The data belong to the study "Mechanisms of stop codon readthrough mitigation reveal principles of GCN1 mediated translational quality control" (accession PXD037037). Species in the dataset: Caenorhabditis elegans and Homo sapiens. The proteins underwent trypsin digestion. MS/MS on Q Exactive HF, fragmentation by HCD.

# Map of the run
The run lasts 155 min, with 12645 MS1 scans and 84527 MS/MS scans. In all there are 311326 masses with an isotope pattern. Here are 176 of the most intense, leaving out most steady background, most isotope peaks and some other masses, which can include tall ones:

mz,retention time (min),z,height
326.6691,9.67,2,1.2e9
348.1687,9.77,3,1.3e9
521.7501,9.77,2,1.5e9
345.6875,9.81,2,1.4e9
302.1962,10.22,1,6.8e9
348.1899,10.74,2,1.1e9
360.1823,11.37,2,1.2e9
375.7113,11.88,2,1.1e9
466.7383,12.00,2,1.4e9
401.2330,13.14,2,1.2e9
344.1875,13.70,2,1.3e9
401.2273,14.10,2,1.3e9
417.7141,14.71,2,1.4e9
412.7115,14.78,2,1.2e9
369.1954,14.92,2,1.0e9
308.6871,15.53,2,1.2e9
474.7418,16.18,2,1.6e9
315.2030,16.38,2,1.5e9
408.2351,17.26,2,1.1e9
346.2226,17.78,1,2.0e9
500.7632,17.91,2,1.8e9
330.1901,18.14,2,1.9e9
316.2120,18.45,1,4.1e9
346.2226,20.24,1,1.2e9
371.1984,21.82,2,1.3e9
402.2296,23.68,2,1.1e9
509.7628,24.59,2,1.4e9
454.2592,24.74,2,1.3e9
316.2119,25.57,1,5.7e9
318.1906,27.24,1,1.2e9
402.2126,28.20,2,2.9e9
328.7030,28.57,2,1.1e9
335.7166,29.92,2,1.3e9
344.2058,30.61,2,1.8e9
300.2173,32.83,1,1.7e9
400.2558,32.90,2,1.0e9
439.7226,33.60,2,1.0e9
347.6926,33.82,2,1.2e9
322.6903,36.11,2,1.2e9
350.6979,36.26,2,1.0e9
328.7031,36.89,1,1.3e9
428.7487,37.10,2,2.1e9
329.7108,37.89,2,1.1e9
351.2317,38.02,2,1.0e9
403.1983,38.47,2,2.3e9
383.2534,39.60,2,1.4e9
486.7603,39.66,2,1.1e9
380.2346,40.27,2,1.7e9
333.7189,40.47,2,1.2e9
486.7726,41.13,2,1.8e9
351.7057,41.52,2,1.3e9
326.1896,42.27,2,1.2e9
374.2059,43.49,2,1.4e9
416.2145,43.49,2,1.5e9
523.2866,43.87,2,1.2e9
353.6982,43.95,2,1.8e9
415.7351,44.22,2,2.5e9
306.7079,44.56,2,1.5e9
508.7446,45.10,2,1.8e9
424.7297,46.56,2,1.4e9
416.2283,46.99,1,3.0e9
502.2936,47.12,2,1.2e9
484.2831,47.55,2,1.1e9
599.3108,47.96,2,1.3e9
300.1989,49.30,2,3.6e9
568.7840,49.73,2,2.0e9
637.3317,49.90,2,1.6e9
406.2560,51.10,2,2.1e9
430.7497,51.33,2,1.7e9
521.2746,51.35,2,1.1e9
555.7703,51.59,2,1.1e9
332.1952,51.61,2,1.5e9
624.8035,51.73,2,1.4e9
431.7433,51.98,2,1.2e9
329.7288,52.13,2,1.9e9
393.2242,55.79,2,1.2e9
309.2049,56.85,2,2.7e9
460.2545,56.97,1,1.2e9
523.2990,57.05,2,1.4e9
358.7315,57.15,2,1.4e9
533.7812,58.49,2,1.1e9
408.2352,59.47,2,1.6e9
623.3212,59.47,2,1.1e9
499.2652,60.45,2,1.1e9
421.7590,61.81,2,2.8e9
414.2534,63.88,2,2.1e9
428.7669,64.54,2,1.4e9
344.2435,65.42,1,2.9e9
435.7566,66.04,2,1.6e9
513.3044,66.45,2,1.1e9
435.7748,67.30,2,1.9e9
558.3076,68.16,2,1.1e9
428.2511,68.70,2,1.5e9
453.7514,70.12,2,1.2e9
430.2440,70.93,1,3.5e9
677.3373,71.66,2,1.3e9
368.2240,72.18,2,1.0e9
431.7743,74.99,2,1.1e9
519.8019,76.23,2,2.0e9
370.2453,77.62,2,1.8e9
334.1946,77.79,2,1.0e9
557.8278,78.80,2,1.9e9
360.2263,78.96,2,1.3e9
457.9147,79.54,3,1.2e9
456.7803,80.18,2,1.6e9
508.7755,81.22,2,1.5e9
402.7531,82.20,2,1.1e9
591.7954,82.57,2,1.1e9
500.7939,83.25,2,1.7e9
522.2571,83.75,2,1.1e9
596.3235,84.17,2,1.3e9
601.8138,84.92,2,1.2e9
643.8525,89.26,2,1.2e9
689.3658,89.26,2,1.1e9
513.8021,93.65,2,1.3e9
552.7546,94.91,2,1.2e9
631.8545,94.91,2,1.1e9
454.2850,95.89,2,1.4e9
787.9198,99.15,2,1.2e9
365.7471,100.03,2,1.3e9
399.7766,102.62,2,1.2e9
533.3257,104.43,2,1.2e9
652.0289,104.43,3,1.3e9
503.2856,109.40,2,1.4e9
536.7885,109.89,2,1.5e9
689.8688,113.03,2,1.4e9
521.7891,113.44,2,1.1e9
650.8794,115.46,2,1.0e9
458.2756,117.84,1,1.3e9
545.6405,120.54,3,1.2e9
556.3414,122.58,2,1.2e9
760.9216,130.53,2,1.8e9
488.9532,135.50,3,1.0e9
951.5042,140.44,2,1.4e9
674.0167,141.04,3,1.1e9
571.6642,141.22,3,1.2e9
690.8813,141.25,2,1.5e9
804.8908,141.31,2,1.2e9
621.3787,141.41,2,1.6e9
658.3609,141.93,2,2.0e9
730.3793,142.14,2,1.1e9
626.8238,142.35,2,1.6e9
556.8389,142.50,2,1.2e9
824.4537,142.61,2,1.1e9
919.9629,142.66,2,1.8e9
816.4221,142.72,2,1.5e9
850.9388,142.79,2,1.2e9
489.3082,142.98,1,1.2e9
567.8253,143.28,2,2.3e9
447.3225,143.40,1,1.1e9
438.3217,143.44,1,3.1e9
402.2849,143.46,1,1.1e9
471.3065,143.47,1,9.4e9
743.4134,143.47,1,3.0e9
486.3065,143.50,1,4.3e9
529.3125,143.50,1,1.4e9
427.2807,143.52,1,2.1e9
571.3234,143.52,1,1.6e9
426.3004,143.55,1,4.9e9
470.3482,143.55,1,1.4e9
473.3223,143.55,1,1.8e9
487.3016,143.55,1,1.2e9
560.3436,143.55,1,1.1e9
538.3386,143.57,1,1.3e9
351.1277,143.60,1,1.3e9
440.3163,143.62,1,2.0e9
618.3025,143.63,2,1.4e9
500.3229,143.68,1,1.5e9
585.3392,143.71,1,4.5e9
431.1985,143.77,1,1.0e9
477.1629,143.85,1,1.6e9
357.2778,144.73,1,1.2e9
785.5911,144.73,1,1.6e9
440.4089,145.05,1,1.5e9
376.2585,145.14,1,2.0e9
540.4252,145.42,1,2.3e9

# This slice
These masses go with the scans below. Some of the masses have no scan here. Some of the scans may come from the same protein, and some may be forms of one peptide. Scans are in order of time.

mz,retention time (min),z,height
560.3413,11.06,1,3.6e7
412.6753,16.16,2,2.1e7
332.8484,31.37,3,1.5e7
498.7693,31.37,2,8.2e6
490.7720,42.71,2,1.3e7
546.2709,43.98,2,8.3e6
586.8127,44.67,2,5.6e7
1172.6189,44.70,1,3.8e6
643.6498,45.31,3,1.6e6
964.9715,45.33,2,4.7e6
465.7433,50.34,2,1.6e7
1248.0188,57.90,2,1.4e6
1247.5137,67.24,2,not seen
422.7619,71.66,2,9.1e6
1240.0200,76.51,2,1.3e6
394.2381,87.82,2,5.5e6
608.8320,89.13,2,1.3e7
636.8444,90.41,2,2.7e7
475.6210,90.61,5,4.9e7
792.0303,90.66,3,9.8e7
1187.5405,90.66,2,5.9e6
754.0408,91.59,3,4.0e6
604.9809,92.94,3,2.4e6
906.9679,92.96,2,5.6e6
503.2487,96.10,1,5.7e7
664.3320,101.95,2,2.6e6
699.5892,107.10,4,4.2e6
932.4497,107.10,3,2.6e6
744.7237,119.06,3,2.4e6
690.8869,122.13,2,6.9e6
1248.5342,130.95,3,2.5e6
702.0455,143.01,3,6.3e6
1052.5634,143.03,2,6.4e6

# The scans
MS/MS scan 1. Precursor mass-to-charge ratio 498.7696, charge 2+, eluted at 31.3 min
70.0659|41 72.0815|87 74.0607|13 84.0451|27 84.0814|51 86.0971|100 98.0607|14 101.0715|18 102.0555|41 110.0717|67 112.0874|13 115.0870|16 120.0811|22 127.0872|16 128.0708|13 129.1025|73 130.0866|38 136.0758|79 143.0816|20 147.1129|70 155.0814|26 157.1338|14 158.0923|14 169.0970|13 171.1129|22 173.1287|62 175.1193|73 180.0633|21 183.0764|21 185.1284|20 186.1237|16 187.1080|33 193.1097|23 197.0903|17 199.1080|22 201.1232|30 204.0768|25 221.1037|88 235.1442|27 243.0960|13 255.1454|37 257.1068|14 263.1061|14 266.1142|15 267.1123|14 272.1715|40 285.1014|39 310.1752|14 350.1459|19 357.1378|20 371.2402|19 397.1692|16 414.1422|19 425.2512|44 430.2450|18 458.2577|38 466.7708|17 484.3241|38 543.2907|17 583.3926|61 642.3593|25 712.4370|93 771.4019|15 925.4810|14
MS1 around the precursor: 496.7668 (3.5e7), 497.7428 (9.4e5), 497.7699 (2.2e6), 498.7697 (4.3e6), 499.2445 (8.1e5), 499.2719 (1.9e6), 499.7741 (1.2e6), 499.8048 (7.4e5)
Assignment: M(+15.99)HEVIVPR (99%)
Fragment annotation: imm. P 70.0659, imm. V 72.0815, imm. E-H2O 84.0451, imm. L/I 86.0971, imm. E 102.0555, imm. H 110.0717, imm. R-NH3 112.0874, y(1)-NH3+ 158.0923, y(1)+ 175.1193, b(2)-CH4SO+ 221.1037, y(2)-NH3+ 255.1454, b(4)++ 257.1068, y(2)+ 272.1715, b(2)+ 285.1014, b(3)-CH4SO+ 350.1459, y(3)+ 371.2402, b(3)+ 414.1422, y(7)++ 425.2512, precursor-CH4SO++ 466.7708, y(4)+ 484.3241, y(5)+ 583.3926, y(6)+ 712.4370

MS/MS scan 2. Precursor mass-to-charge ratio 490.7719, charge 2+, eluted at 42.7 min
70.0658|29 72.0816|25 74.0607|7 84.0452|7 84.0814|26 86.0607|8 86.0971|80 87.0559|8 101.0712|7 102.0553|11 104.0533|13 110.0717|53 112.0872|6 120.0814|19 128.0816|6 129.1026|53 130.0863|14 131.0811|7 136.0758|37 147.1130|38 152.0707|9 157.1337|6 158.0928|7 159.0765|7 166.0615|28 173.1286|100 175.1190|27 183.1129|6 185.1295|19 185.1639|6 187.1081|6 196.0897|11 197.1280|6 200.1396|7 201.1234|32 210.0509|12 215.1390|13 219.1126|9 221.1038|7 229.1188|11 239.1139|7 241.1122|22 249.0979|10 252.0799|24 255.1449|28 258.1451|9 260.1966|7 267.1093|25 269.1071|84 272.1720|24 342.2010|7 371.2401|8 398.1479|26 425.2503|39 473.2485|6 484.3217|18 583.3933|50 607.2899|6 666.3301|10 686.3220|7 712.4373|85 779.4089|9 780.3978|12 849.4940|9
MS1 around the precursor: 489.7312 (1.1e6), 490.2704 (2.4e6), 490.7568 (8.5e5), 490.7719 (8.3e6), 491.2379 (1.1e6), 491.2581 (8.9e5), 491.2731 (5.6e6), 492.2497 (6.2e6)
Relative to scan 1, the neutral mass is about 16.00 Da lighter. Shared peaks include that scan's y(1)+, y(2)+, y(3)+, y(4)+, y(5)+, y(6)+ and y(7)++. Moved by the same mass: that scan's b(2)+ to 269.1071, b(3)+ to 398.1479.
Assignment: MHEVIVPR (99%)
Fragment annotation: imm. P 70.0658, imm. V 72.0816, imm. E-H2O 84.0452, imm. L/I 86.0971, imm. E 102.0553, imm. M 104.0533, imm. H 110.0717, imm. R-NH3 112.0872, y(1)-NH3+ 158.0928, y(1)+ 175.1190, int. VP 197.1280, int. EV-CO 201.1234, int. EV 229.1188, int. HE-CO 239.1139, a(2)+ 241.1122, int. HE-H2O 249.0979, y(2)-NH3+ 255.1449, int. HE 267.1093, b(2)+ 269.1071, y(2)+ 272.1720, int. EVI 342.2010, y(3)+ 371.2401, b(3)+ 398.1479, y(7)++ 425.2503, y(4)+ 484.3217, y(5)+ 583.3933, y(6)+ 712.4373, y(7)+ 849.4940

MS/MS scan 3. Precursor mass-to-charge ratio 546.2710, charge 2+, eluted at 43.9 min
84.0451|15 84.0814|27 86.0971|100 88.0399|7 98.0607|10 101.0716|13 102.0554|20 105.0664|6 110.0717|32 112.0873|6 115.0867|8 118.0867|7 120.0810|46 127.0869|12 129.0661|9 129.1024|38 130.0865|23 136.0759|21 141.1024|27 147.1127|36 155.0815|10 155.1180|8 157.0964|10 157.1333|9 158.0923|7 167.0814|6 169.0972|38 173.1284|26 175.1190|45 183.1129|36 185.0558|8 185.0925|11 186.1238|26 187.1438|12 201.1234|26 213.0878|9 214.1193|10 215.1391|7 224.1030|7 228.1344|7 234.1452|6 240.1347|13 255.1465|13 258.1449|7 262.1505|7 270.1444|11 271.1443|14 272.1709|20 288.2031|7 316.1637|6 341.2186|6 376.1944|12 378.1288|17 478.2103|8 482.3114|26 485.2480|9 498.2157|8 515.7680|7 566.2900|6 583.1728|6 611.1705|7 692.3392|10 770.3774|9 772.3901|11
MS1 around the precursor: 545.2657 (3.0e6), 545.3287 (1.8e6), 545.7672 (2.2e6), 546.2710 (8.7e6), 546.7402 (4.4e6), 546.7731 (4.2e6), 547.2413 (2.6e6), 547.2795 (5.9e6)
Assignment: SLSAEDISNR (85%)
Fragment annotation: imm. E-H2O 84.0451, imm. L/I 86.0971, imm. D 88.0399, imm. E 102.0554, imm. R-NH3 112.0873, y(1)-NH3+ 158.0923, a(2)+ 173.1284, y(1)+ 175.1190, b(2)-H2O+ 183.1129, b(2)+ 201.1234, b(3)-H2O+ 270.1444, y(3)+ 376.1944

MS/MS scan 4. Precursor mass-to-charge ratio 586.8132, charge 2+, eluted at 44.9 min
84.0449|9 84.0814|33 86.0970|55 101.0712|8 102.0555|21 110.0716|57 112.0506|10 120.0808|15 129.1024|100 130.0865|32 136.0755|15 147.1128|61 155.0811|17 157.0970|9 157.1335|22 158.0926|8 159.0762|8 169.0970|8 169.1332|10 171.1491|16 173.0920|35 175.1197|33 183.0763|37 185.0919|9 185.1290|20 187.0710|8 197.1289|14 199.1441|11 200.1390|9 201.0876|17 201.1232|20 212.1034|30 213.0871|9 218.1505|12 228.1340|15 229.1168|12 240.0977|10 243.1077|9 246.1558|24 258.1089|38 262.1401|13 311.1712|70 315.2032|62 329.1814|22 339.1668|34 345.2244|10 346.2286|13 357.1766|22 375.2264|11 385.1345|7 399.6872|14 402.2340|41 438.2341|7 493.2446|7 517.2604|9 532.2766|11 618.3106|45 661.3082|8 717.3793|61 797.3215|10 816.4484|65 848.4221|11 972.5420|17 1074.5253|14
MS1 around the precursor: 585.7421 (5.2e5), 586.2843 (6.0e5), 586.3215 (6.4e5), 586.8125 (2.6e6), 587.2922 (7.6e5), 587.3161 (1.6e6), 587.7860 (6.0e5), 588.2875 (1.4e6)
Assignment: EAGVVVTDSPAK (99%)
Fragment annotation: imm. E-H2O 84.0449, imm. K-NH3 84.0814, a(1)+ 102.0555, y(1)-H2O+ 129.1024, y(1)-NH3+ 130.0865, y(1)+ 147.1128, int. GV 157.0970, int. PA 169.0970, int. VV-CO 171.1491, a(2)+ 173.0920, b(2)-H2O+ 183.0763, int. SP 185.0919, int. VV 199.1441, y(2)-H2O+ 200.1390, b(2)+ 201.0876, y(2)-NH3+ 201.1232, y(2)+ 218.1505, int. AGV 228.1340, b(3)-H2O+ 240.0977, b(3)+ 258.1089, y(3)+ 315.2032, a(4)+ 329.1814, b(4)-H2O+ 339.1668, b(4)+ 357.1766, y(4)+ 402.2340, b(5)-H2O+ 438.2341, y(5)+ 517.2604, y(6)+ 618.3106, y(7)+ 717.3793, y(8)+ 816.4484, y(10)+ 972.5420

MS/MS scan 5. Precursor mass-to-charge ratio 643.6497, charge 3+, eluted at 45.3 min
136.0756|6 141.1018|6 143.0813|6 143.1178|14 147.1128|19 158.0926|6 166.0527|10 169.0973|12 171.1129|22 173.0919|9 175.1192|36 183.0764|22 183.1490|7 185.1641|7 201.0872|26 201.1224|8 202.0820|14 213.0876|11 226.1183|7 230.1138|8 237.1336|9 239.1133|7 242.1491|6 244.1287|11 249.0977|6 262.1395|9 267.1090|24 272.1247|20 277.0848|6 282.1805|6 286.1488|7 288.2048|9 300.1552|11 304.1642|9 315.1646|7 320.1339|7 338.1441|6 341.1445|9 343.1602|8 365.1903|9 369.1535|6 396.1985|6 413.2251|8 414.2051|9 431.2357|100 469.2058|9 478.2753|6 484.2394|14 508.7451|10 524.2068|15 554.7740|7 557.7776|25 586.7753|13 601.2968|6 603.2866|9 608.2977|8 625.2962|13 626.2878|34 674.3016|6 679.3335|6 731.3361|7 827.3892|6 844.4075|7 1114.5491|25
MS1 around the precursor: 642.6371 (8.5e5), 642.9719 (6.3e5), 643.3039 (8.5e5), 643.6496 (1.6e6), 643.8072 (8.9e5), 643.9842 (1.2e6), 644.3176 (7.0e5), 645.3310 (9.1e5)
Assignment: (+42.01)-SAAQTAAATPAEQEEQRK (90%)
Fragment annotation: y(1)+ 147.1128, a(2)+ 173.0919, b(2)-H2O+ 183.0764, b(2)+ 201.0872, a(3)+ 244.1287, b(3)+ 272.1247, int. TAAA 315.1646, y(9)++ 557.7776, y(10)++ 608.2977, b(7)-H2O+ 625.2962, y(12)++ 679.3335, y(9)+ 1114.5491

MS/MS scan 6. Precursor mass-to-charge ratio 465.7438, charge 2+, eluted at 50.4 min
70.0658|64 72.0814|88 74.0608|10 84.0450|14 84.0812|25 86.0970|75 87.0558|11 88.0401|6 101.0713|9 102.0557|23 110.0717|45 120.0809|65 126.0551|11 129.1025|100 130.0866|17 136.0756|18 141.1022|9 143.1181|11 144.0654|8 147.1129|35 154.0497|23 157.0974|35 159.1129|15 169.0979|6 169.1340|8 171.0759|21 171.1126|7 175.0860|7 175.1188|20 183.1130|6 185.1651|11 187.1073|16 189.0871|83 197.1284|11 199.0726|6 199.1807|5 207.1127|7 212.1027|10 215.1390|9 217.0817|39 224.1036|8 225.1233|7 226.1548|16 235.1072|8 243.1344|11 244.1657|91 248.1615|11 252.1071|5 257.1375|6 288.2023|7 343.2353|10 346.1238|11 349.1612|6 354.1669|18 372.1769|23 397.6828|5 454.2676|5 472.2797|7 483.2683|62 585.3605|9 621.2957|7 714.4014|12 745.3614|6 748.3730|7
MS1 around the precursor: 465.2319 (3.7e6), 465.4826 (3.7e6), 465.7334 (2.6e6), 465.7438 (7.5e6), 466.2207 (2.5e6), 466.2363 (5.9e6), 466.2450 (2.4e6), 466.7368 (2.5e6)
Assignment: SEEIEVPK (99%)
Fragment annotation: imm. P 70.0658, imm. V 72.0814, imm. E-H2O 84.0450, imm. K-NH3 84.0812, imm. L/I 86.0970, imm. E 102.0557, y(1)-H2O+ 129.1025, y(1)-NH3+ 130.0866, y(1)+ 147.1129, int. VP-CO 169.1340, a(2)+ 189.0871, int. VP 197.1284, b(2)-H2O+ 199.0726, int. EI-CO 215.1390, b(2)+ 217.0817, int. EI-H2O 225.1233, y(2)-H2O+ 226.1548, int. EI 243.1344, y(2)+ 244.1657, y(3)+ 343.2353, b(3)+ 346.1238, int. EEI-H2O 354.1669, int. EEI 372.1769, y(4)-H2O+ 454.2676, y(4)+ 472.2797, y(5)+ 585.3605, y(6)+ 714.4014

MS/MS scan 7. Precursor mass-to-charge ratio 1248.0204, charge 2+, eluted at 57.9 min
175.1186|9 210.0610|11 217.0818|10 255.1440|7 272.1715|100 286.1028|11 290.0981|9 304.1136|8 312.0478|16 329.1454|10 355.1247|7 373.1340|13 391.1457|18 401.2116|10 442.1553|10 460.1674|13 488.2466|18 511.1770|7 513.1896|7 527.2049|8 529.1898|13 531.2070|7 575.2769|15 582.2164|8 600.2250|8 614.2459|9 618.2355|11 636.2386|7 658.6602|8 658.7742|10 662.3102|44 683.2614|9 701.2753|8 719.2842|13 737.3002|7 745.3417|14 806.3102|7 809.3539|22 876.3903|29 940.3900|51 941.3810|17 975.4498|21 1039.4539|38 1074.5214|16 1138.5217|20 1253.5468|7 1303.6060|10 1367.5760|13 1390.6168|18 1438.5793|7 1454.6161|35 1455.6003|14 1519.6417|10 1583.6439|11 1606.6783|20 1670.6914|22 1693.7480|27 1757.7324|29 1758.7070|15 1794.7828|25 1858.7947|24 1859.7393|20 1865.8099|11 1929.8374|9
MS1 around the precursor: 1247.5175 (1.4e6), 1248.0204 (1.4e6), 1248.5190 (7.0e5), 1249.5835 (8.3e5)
Assignment: SSDTSSATSSESNDVVMM(+15.99)SSSEPR isolated at M+1 (95%)
Fragment annotation: y(1)+ 175.1186, int. DT 217.0818, y(2)-NH3+ 255.1440, y(2)+ 272.1715, int. SDT-H2O 286.1028, b(3)+ 290.0981, int. SDT 304.1136, int. NDV 329.1454, b(4)-H2O+ 373.1340, b(4)+ 391.1457, y(3)+ 401.2116, b(5)-H2O+ 460.1674, y(4)+ 488.2466, y(5)+ 575.2769, b(7)-H2O+ 618.2355, b(7)+ 636.2386, y(6)+ 662.3102, b(8)-H2O+ 719.2842, b(8)+ 737.3002, y(7)-CH4SO+ 745.3417, b(9)-H2O+ 806.3102, y(7)+ 809.3539, y(8)-CH4SO+ 876.3903, y(8)+ 940.3900, y(9)-CH4SO+ 975.4498, y(9)+ 1039.4539, y(10)-CH4SO+ 1074.5214, y(10)+ 1138.5217, y(11)+ 1253.5468, y(12)+ 1367.5760, y(13)-CH4SO+ 1390.6168, y(13)+ 1454.6161, b(15)+ 1455.6003, y(14)+ 1583.6439, y(15)+ 1670.6914, y(16)+ 1757.7324, y(17)-CH4SO+ 1794.7828, y(17)+ 1858.7947, y(18)-CH4SO+ 1865.8099, y(18)+ 1929.8374

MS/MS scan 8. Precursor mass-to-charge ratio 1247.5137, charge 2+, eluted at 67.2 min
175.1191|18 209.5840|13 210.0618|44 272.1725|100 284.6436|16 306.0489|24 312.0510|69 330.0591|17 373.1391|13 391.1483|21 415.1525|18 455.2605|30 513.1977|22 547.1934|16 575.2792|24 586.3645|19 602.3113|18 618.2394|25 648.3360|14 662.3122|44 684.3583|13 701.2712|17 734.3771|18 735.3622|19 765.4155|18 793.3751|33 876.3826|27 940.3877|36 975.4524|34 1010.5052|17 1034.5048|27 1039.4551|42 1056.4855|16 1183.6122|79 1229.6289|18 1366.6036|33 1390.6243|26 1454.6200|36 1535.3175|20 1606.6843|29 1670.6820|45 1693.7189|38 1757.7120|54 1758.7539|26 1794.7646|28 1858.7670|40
Assignment: SSDTSSATSSESNDVVMM(+15.99)SSSEPR (55%) / SSDTSSATSSESNDVVM(+15.99)MSSSEPR (35%)
The doubt is over which residue is modified.
Fragment annotation under the best match: y(1)+ 175.1191, y(2)+ 272.1725, b(4)-H2O+ 373.1391, b(4)+ 391.1483, b(6)-H2O+ 547.1934, y(5)+ 575.2792, b(7)-H2O+ 618.2394, y(6)+ 662.3122, y(8)-CH4SO+ 876.3826, y(8)+ 940.3877, y(9)-CH4SO+ 975.4524, y(9)+ 1039.4551, y(13)-CH4SO+ 1390.6243, y(13)+ 1454.6200, y(15)+ 1670.6820, y(16)+ 1757.7120, y(17)+ 1858.7670

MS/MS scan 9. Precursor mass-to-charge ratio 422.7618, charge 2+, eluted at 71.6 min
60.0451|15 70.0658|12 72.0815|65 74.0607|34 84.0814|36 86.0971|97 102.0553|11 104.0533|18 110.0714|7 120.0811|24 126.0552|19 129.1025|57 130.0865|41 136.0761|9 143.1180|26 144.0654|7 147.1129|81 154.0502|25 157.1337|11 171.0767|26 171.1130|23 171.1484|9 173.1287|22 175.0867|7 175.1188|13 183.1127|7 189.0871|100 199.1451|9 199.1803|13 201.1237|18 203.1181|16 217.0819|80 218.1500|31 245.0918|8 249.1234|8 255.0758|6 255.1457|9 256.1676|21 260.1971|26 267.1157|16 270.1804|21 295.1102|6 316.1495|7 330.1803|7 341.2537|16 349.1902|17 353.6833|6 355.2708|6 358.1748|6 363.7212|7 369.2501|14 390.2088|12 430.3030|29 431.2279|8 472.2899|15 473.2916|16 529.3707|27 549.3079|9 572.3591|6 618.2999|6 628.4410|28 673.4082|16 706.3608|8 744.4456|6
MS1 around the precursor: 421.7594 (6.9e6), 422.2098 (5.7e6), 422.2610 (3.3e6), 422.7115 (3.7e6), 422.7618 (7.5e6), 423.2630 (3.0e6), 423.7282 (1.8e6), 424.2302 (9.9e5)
Assignment: SEVVGLIK (99%)
Fragment annotation: a(1)+ 60.0451, imm. V 72.0815, imm. K-NH3 84.0814, imm. L/I 86.0971, imm. E 102.0553, y(1)-H2O+ 129.1025, y(1)-NH3+ 130.0865, int. GL-CO 143.1180, y(1)+ 147.1129, int. GL 171.1130, int. VV-CO 171.1484, a(2)+ 189.0871, int. VV 199.1451, b(2)+ 217.0819, int. VVG 256.1676, y(2)+ 260.1971, int. VGL 270.1804, b(3)+ 316.1495, y(3)-H2O+ 355.2708, int. VVGL 369.2501, y(4)+ 430.3030, y(5)+ 529.3707, y(6)+ 628.4410

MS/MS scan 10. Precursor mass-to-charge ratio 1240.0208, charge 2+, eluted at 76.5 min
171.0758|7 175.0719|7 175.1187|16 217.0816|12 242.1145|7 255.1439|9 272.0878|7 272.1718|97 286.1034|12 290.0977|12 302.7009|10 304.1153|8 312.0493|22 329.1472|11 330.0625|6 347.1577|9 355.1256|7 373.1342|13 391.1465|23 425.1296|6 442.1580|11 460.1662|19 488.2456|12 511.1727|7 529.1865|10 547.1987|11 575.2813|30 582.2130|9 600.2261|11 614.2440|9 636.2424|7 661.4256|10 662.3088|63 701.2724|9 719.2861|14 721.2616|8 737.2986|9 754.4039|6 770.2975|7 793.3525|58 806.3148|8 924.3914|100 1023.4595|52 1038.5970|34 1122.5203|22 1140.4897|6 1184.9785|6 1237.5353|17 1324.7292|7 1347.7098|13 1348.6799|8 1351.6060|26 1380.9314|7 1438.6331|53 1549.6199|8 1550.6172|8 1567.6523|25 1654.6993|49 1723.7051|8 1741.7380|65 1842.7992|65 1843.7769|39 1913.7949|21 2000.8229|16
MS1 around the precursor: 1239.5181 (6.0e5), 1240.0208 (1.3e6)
Assignment: SSDTSSATSSESNDVVMMSSSEPR isolated at M+1 (99%)
Fragment annotation: b(2)+ 175.0719, y(1)+ 175.1187, int. DT 217.0816, y(2)-NH3+ 255.1439, b(3)-H2O+ 272.0878, y(2)+ 272.1718, int. SDT-H2O 286.1034, b(3)+ 290.0977, int. SDT 304.1153, int. NDV 329.1472, int. TSSA 347.1577, b(4)-H2O+ 373.1342, b(4)+ 391.1465, b(5)-H2O+ 460.1662, y(4)+ 488.2456, b(6)-H2O+ 547.1987, y(5)+ 575.2813, b(7)+ 636.2424, y(6)+ 662.3088, b(8)-H2O+ 719.2861, b(8)+ 737.2986, y(7)+ 793.3525, b(9)-H2O+ 806.3148, y(8)+ 924.3914, y(9)+ 1023.4595, y(10)+ 1122.5203, y(11)+ 1237.5353, y(12)+ 1351.6060, y(13)+ 1438.6331, y(14)-NH3+ 1550.6172, y(14)+ 1567.6523, y(15)+ 1654.6993, y(16)-H2O+ 1723.7051, y(16)+ 1741.7380, y(17)+ 1842.7992, y(18)+ 1913.7949, y(19)+ 2000.8229

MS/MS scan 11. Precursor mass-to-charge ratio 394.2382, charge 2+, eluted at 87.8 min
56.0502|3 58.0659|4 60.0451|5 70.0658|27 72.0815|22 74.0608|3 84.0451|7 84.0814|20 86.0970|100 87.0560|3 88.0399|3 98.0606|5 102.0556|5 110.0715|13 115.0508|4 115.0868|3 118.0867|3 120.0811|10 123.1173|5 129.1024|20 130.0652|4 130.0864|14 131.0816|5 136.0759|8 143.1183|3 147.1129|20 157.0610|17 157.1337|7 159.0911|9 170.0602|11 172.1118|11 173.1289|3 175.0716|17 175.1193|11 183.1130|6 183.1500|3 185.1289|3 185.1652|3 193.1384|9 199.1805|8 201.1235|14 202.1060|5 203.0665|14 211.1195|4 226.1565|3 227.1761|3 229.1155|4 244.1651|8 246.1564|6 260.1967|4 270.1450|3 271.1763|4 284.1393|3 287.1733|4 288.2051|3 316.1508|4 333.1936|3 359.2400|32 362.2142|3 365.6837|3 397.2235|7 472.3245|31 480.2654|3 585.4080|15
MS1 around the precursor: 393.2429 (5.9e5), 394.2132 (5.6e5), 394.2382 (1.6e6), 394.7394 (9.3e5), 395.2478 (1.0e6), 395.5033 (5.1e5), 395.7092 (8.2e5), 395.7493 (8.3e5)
Assignment: SDLIARL (75%)
Fragment annotation: a(1)+ 60.0451, imm. L/I 86.0970, imm. D 88.0399, a(2)+ 175.0716, b(2)+ 203.0665, y(2)-NH3+ 271.1763, y(2)+ 288.2051, b(3)+ 316.1508, y(3)+ 359.2400, y(4)+ 472.3245, y(5)+ 585.4080

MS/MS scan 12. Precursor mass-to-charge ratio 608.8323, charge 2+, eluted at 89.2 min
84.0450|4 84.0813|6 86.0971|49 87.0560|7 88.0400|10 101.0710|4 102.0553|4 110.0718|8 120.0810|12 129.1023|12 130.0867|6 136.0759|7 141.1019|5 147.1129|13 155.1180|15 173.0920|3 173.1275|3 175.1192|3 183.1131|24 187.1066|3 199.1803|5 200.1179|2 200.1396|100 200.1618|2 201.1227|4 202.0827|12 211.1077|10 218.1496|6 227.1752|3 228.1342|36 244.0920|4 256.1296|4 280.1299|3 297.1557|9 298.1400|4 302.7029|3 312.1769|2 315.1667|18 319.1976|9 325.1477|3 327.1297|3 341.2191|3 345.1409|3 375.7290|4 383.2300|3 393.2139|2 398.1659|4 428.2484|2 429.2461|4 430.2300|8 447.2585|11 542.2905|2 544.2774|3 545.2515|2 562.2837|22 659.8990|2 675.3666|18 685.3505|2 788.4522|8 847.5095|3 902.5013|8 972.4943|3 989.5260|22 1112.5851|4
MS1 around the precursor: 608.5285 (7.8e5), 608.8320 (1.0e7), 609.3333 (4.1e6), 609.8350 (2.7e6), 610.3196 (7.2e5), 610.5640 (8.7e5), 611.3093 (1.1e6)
Assignment: NLSNLIDQTAK (99%)
Fragment annotation: imm. Q-NH3 84.0450, imm. K-NH3 84.0813, imm. L/I 86.0971, a(1)+ 87.0560, imm. D 88.0400, imm. Q 101.0710, y(1)-H2O+ 129.1023, y(1)-NH3+ 130.0867, y(1)+ 147.1129, int. TA 173.0920, int. LI-CO 199.1803, a(2)+ 200.1396, y(2)-NH3+ 201.1227, int. SN 202.0827, b(2)-NH3+ 211.1077, y(2)+ 218.1496, int. LI 227.1752, b(2)+ 228.1342, int. DQ 244.0920, b(3)-H2O+ 297.1557, b(3)-NH3+ 298.1400, b(3)+ 315.1667, y(3)+ 319.1976, int. DQT-H2O 327.1297, int. NLI 341.2191, int. DQT 345.1409, int. LSNL 428.2484, y(4)-H2O+ 429.2461, y(4)-NH3+ 430.2300, y(4)+ 447.2585, b(5)+ 542.2905, y(5)-H2O+ 544.2774, y(5)-NH3+ 545.2515, y(5)+ 562.2837, y(6)+ 675.3666, y(7)+ 788.4522, y(8)+ 902.5013, y(9)-NH3+ 972.4943, y(9)+ 989.5260

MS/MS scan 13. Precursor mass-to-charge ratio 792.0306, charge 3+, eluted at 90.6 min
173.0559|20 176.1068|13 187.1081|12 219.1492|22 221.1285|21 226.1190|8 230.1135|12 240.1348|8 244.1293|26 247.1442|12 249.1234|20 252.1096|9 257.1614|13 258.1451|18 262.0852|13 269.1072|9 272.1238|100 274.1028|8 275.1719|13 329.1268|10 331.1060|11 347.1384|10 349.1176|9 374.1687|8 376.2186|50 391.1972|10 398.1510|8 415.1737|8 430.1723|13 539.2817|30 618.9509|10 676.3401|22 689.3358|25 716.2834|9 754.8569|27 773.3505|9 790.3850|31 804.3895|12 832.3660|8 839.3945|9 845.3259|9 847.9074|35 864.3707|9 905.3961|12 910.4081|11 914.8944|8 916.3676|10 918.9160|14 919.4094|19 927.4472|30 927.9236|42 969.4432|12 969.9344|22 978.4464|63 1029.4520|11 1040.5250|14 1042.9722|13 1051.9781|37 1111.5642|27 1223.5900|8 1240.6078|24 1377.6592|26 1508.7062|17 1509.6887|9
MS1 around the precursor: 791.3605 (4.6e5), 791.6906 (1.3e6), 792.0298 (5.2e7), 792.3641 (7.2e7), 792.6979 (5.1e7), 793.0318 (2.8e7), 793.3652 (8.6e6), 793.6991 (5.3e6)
Assignment: GDVFTC(+57.02)SVMHEALHNHYTQK (99%)
Fragment annotation: b(2)+ 173.0559, int. SV 187.1081, int. VF-CO 219.1492, int. FT-CO 221.1285, int. TQ 230.1135, a(3)+ 244.1293, int. VF 247.1442, int. FT 249.1234, int. HN 252.1096, y(2)-H2O+ 257.1614, y(2)-NH3+ 258.1451, int. TC(+57.02) 262.0852, int. MH 269.1072, b(3)+ 272.1238, y(2)+ 275.1719, int. C(+57.02)SV-H2O 329.1268, int. TC(+57.02)S-H2O 331.1060, int. C(+57.02)SV 347.1384, int. TC(+57.02)S 349.1176, y(3)+ 376.2186, int. MHE 398.1510, int. NHY 415.1737, y(4)+ 539.2817, y(5)+ 676.3401, y(11)++ 689.3358, y(12)++ 754.8569, y(6)-NH3+ 773.3505, y(6)+ 790.3850, y(13)++ 804.3895, y(14)-NH3++ 839.3945, y(14)++ 847.9074, y(7)-NH3+ 910.4081, y(15)-H2O++ 918.9160, y(15)-NH3++ 919.4094, y(7)+ 927.4472, y(15)++ 927.9236, y(16)-H2O++ 969.4432, y(16)-NH3++ 969.9344, y(16)++ 978.4464, y(8)+ 1040.5250, y(17)-H2O++ 1042.9722, y(17)++ 1051.9781, y(9)+ 1111.5642, y(10)-NH3+ 1223.5900, y(10)+ 1240.6078, y(11)+ 1377.6592, y(12)+ 1508.7062

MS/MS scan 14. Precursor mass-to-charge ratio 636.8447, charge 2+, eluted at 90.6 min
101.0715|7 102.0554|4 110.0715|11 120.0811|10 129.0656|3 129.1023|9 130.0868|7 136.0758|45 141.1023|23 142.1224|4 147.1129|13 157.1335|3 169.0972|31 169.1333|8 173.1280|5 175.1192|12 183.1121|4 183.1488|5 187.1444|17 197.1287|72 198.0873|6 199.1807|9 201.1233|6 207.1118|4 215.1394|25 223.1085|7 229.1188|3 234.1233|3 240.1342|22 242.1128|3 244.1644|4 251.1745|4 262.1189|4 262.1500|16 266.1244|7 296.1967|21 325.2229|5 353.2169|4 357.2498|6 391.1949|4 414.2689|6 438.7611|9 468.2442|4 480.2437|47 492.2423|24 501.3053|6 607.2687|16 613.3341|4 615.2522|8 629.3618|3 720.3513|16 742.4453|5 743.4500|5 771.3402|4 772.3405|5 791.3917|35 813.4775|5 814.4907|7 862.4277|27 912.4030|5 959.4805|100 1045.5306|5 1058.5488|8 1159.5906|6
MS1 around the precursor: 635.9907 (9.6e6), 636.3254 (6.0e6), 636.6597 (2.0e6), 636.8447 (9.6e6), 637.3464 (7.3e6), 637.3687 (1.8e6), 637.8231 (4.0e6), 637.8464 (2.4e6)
Assignment: ITVPAALDTESR (99%)
Fragment annotation: imm. E 102.0554, int. PA-CO 141.1023, int. PA 169.0972, int. TV-CO 173.1280, y(1)+ 175.1192, int. TV-H2O 183.1121, a(2)+ 187.1444, b(2)-H2O+ 197.1287, int. TV 201.1233, b(2)+ 215.1394, int. LD 229.1188, int. PAA 240.1342, y(2)+ 262.1500, b(3)-H2O+ 296.1967, int. PAAL 353.2169, y(3)+ 391.1949, int. PAALD 468.2442, y(9)++ 480.2437, y(4)+ 492.2423, y(5)+ 607.2687, y(6)+ 720.3513, y(7)+ 791.3917, y(8)+ 862.4277, y(9)+ 959.4805, y(10)+ 1058.5488, y(11)+ 1159.5906

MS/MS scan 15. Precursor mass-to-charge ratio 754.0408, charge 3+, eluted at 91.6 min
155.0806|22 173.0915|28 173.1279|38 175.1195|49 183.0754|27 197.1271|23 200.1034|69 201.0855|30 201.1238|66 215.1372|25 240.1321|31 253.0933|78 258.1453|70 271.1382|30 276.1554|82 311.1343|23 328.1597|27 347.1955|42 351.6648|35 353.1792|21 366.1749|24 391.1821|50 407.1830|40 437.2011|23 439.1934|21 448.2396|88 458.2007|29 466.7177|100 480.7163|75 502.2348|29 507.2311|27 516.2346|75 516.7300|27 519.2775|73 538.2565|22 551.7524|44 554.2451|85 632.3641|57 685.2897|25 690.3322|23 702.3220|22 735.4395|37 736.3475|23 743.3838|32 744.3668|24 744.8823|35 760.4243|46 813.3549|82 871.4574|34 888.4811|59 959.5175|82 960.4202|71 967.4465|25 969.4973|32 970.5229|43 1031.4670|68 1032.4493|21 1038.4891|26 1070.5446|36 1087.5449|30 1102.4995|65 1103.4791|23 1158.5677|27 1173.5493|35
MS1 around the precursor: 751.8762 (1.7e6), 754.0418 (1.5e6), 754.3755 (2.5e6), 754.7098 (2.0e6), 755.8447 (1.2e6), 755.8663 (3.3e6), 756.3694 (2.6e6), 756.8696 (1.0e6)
Assignment: unassigned

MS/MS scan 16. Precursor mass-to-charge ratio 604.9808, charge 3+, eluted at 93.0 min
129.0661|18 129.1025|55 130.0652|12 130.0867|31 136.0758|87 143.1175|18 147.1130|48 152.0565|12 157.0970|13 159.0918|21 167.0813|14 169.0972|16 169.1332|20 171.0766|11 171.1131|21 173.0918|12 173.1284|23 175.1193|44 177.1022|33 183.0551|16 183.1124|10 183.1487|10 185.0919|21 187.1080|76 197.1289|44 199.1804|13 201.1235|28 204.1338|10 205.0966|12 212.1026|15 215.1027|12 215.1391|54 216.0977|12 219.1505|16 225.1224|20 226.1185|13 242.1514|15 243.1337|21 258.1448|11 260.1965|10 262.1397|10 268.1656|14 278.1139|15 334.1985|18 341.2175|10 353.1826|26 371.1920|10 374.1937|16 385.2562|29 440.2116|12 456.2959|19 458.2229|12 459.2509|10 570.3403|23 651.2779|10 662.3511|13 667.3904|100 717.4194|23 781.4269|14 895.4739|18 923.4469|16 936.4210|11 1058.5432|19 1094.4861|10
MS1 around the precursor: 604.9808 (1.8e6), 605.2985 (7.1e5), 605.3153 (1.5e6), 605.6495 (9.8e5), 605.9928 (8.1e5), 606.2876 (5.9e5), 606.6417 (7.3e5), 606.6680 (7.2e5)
Assignment: ELQSPSIYNNPNAPIR (99%)
Fragment annotation: imm. Y 136.0758, y(1)+ 175.1193, a(2)+ 215.1391, b(2)-H2O+ 225.1224, b(2)+ 243.1337, y(6)++ 334.1985, b(3)-H2O+ 353.1826, b(3)+ 371.1920, y(3)+ 385.2562, b(4)-H2O+ 440.2116, y(4)+ 456.2959, b(4)+ 458.2229, y(5)+ 570.3403, y(6)+ 667.3904, y(7)+ 781.4269, y(8)+ 895.4739, y(9)+ 1058.5432

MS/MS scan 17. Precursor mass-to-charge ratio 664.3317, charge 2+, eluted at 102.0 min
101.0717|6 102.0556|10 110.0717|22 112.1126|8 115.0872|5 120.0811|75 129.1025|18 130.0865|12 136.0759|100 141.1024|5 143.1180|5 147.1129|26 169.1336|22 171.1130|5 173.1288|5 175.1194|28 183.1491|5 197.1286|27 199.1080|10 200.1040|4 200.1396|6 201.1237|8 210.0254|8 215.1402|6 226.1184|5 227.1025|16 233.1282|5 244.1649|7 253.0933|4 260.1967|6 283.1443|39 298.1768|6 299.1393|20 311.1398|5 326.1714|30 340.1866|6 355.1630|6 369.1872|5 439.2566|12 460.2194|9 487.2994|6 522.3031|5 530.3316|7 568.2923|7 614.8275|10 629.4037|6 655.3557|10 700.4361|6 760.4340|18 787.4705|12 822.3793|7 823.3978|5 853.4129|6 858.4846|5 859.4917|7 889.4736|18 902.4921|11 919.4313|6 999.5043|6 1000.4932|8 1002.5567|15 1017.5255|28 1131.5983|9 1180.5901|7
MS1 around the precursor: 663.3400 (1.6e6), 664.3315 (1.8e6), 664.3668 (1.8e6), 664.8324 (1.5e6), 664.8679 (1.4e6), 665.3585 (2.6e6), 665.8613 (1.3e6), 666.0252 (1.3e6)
Assignment: FYDDSAVLIER (99%)
Fragment annotation: imm. E 102.0556, imm. F 120.0811, imm. Y 136.0759, int. AV-CO 143.1180, int. AV 171.1130, y(1)+ 175.1194, a(2)+ 283.1443, b(2)+ 311.1398, y(4)+ 530.3316, y(5)+ 629.4037, y(6)+ 700.4361, y(7)+ 787.4705, y(8)+ 902.4921, y(9)-NH3+ 1000.4932, y(9)+ 1017.5255, y(10)+ 1180.5901

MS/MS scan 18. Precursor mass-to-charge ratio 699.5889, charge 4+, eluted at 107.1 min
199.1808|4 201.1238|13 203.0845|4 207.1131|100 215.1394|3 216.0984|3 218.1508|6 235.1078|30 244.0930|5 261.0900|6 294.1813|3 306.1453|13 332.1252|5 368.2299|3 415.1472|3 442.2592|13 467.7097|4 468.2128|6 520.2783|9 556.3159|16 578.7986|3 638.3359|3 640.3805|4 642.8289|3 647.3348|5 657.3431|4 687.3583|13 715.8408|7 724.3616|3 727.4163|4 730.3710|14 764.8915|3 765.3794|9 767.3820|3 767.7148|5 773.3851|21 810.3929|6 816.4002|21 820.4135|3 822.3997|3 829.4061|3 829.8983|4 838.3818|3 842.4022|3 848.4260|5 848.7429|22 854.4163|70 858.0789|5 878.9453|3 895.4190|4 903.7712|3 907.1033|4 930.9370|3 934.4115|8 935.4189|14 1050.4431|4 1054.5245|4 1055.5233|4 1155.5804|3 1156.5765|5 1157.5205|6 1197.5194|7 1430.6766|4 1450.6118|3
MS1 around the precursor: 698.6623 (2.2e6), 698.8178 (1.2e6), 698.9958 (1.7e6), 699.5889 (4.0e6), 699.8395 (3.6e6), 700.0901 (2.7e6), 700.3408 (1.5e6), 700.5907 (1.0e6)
Assignment: SFNEEEFRLNESSDIDRSPASPLR (99%)
Fragment annotation: a(2)+ 207.1131, int. NE-CO 216.0984, b(2)+ 235.1078, int. NE 244.0930, b(3)-NH3+ 332.1252, y(3)-NH3+ 368.2299, y(8)++ 442.2592, y(10)++ 556.3159, y(17)+++ 638.3359, y(6)+ 640.3805, y(12)++ 657.3431, y(18)+++ 687.3583, y(7)+ 727.4163, y(19)+++ 730.3710, y(14)++ 765.3794, y(20)+++ 773.3851, y(21)+++ 816.4002, y(15)++ 822.3997, y(22)+++ 854.4163, y(16)++ 878.9453, b(21)-NH3++ 1197.5194

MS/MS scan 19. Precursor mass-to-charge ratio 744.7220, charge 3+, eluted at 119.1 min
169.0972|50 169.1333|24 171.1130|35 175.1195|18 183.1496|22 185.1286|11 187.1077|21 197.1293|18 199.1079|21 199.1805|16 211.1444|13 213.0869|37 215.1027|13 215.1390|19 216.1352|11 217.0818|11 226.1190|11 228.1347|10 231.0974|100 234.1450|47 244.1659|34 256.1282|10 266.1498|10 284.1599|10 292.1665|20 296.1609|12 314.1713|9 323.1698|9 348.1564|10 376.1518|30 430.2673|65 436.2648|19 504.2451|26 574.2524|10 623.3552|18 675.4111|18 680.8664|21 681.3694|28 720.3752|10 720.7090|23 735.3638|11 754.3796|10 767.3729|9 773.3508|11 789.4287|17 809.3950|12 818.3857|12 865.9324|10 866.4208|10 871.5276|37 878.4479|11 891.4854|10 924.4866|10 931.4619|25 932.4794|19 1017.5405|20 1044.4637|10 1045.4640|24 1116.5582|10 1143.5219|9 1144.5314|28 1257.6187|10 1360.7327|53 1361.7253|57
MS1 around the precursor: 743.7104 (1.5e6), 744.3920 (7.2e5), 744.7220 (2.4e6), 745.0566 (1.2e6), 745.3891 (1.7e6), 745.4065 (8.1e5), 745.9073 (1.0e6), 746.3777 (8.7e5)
Assignment: APPTPDYKPPQFGYGALPVSK isolated at M+2 (65%) / DVVM(+15.99)TQTPASVSEPVGGTVTIK (10%)
More than one peptide fits the precursor and some of the fragments.
Fragment annotation under the best match: b(2)+ 169.0972, y(2)-H2O+ 216.1352, y(2)+ 234.1450, b(3)+ 266.1498, int. PVS 284.1599, int. PPT 296.1609, int. PPQ 323.1698, int. PDY 376.1518, y(4)+ 430.2673, int. PDYK 504.2451, int. PTPDY 574.2524, y(13)++ 680.8664, y(13)++ iso1 681.3694, y(20)+++ 720.3752, y(20)+++ iso1 720.7090, y(9)+ 891.4854, y(17)++ 932.4794, y(13)+ 1360.7327, y(13)+ iso1 1361.7253

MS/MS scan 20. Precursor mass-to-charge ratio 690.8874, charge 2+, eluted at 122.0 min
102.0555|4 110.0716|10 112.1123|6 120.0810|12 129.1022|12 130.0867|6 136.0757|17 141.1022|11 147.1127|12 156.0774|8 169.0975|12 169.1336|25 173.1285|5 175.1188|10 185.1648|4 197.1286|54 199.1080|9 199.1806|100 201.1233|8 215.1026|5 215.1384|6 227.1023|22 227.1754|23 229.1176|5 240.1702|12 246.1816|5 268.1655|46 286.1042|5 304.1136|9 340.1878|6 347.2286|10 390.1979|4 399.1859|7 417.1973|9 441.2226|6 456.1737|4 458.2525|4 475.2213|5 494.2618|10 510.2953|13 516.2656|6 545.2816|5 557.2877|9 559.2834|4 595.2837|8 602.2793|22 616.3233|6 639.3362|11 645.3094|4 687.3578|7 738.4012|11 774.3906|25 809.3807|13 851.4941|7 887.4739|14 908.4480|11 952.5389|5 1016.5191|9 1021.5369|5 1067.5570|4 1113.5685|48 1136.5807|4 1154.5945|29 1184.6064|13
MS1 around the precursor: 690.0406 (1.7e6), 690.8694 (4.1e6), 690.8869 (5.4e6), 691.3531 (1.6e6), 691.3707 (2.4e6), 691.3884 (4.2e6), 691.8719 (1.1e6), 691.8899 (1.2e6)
Assignment: LISDTLVEYTVK (99%)
Fragment annotation: imm. E 102.0555, y(1)-H2O+ 129.1022, y(1)-NH3+ 130.0867, imm. Y 136.0757, y(1)+ 147.1127, a(2)+ 199.1806, b(2)+ 227.1754, y(2)+ 246.1816, int. SDT-H2O 286.1042, int. SDT 304.1136, y(3)+ 347.2286, int. ISDT 417.1973, y(4)+ 510.2953, y(5)+ 639.3362, y(6)+ 738.4012, y(7)+ 851.4941, y(8)+ 952.5389, b(9)-H2O+ 1016.5191, y(9)+ 1067.5570, y(10)-H2O+ 1136.5807, y(10)+ 1154.5945
Another precursor seems to contribute: THAEGVVDVIVYSVPDNEK [z=3] - y(3)+ 390.1979, b(6)+ 595.2837, y(5)+ 602.2793, b(8)+ 809.3807, b(9)+ 908.4480, b(10)+ 1021.5369

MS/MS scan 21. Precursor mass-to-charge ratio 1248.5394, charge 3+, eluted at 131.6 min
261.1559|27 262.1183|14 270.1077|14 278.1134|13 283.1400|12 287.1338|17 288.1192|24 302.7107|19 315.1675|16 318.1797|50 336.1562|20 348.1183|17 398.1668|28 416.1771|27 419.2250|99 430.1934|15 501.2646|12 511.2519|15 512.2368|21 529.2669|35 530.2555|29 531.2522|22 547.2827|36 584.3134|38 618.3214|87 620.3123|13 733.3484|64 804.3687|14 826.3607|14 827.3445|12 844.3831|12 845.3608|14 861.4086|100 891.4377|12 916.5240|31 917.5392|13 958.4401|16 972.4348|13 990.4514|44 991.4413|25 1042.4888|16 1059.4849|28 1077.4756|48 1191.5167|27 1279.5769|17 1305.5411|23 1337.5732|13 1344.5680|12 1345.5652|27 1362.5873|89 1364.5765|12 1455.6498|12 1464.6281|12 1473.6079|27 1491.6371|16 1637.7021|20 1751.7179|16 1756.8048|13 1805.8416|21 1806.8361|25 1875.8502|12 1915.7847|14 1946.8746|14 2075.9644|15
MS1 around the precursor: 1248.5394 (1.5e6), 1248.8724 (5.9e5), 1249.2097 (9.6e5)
Assignment: unknown

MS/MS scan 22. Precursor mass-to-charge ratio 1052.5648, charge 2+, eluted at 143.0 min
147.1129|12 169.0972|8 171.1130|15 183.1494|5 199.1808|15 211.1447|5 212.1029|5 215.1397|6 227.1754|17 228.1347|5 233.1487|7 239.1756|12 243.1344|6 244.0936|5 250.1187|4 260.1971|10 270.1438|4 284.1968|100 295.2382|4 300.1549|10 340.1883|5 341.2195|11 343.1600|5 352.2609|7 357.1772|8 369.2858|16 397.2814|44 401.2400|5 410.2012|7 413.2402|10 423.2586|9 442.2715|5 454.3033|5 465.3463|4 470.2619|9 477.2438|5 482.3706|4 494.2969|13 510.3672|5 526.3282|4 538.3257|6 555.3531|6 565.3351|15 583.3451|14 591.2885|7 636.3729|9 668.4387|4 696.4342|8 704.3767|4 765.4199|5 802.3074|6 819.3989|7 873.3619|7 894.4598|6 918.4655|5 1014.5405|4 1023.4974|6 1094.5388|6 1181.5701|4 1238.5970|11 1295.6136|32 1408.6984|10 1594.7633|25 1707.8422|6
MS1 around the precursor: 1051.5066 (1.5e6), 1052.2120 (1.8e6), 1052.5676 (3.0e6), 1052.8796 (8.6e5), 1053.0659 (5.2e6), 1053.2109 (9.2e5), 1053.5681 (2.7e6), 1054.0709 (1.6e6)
Assignment: GIILIGEIGGSAEEEAAAYLK (99%)
Fragment annotation: y(1)+ 147.1129, b(2)+ 171.1130, int. II-CO 199.1808, int. EI-CO 215.1397, int. II 227.1754, int. IGG 228.1347, int. EI 243.1344, y(2)+ 260.1971, b(3)+ 284.1968, int. IGE 300.1549, int. EAAA 343.1600, int. GEIG 357.1772, a(4)+ 369.2858, b(4)+ 397.2814, int. LIGE 413.2402, y(3)+ 423.2586, a(5)+ 482.3706, y(4)+ 494.2969, b(5)+ 510.3672, y(5)+ 565.3351, y(11)++ 591.2885, y(6)+ 636.3729, a(7)+ 668.4387, b(7)+ 696.4342, y(7)+ 765.4199, y(8)+ 894.4598, y(9)+ 1023.4974, y(10)+ 1094.5388, y(11)+ 1181.5701, y(12)+ 1238.5970, y(13)+ 1295.6136, y(14)+ 1408.6984, y(16)+ 1594.7633, y(17)+ 1707.8422

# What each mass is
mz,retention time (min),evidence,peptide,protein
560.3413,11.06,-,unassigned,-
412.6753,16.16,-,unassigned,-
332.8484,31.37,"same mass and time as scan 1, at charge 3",M(+15.99)HEVIVPR,mrpl-17
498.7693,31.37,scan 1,M(+15.99)HEVIVPR,mrpl-17
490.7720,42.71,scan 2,MHEVIVPR,mrpl-17
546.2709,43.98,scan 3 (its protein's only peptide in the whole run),SLSAEDISNR,moc-3 (rests on one peptide)
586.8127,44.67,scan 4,EAGVVVTDSPAK,sucl-1
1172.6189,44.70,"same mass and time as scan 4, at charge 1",EAGVVVTDSPAK,sucl-1
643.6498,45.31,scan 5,(+42.01)-SAAQTAAATPAEQEEQRK,pfd-2
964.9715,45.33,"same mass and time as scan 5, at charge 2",(+42.01)-SAAQTAAATPAEQEEQRK,pfd-2
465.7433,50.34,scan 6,SEEIEVPK,akap-1
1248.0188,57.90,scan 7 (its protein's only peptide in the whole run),SSDTSSATSSESNDVVMM(+15.99)SSSEPR isolated at M+1,Peroxisome biogenesis protein 3-2-like (O62204) (rests on one peptide)
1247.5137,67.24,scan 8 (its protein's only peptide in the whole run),SSDTSSATSSESNDVVMM(+15.99)SSSEPR (site uncertain),Peroxisome biogenesis protein 3-2-like (O62204) (rests on one peptide)
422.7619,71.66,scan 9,SEVVGLIK,czw-1
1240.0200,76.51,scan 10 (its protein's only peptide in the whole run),SSDTSSATSSESNDVVMMSSSEPR isolated at M+1,Peroxisome biogenesis protein 3-2-like (O62204) (rests on one peptide)
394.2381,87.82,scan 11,SDLIARL (uncertain),"czw-1 (or a close relative), if the peptide is right"
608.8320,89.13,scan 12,NLSNLIDQTAK,czw-1
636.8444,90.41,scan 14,ITVPAALDTESR,akap-1
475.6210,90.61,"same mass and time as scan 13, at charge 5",GDVFTC(+57.02)SVMHEALHNHYTQK,-
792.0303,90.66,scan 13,GDVFTC(+57.02)SVMHEALHNHYTQK,-
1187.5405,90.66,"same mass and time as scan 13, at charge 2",GDVFTC(+57.02)SVMHEALHNHYTQK,-
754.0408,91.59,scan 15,unassigned,-
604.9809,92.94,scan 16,ELQSPSIYNNPNAPIR,mrpl-1
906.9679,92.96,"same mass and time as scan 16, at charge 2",ELQSPSIYNNPNAPIR,mrpl-1
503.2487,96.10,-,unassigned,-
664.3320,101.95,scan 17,FYDDSAVLIER,C39D10.8
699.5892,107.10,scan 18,SFNEEEFRLNESSDIDRSPASPLR,akap-1
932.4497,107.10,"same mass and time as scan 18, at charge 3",SFNEEEFRLNESSDIDRSPASPLR,akap-1
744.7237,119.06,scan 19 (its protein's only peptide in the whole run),APPTPDYKPPQFGYGALPVSK isolated at M+2 (uncertain),"glna-1, if the peptide is right (rests on one peptide)"
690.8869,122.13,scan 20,LISDTLVEYTVK,pfd-2
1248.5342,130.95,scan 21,unassigned,-
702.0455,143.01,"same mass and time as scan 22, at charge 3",GIILIGEIGGSAEEEAAAYLK,sucl-1
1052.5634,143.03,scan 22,GIILIGEIGGSAEEEAAAYLK,sucl-1

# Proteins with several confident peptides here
- Scans 4 and 22: 2 peptides of Succinate--CoA ligase [ADP/GDP-forming] subunit alpha, mitochondrial (sucl-1, P53596). These scans cover residues 229-249 and 298-309 of its 322 residues.
- Scans 5 and 20: 2 peptides of Prefoldin subunit 2 (pfd-2, Q9N5M2). These scans cover residues 2-19 and 67-78 of its 141 residues.
- Scans 6, 14 and 18: 3 peptides of KH domain-containing protein akap-1 (akap-1, Q09285). These scans cover residues 270-277, 367-390 and 839-850 of its 867 residues.
- Scans 9 and 12: 2 peptides of Centromere/kinetochore protein zw10 homolog (czw-1, Q19642). These scans cover residues 63-73 and 755-762 of its 778 residues. Scan 11 may belong here too.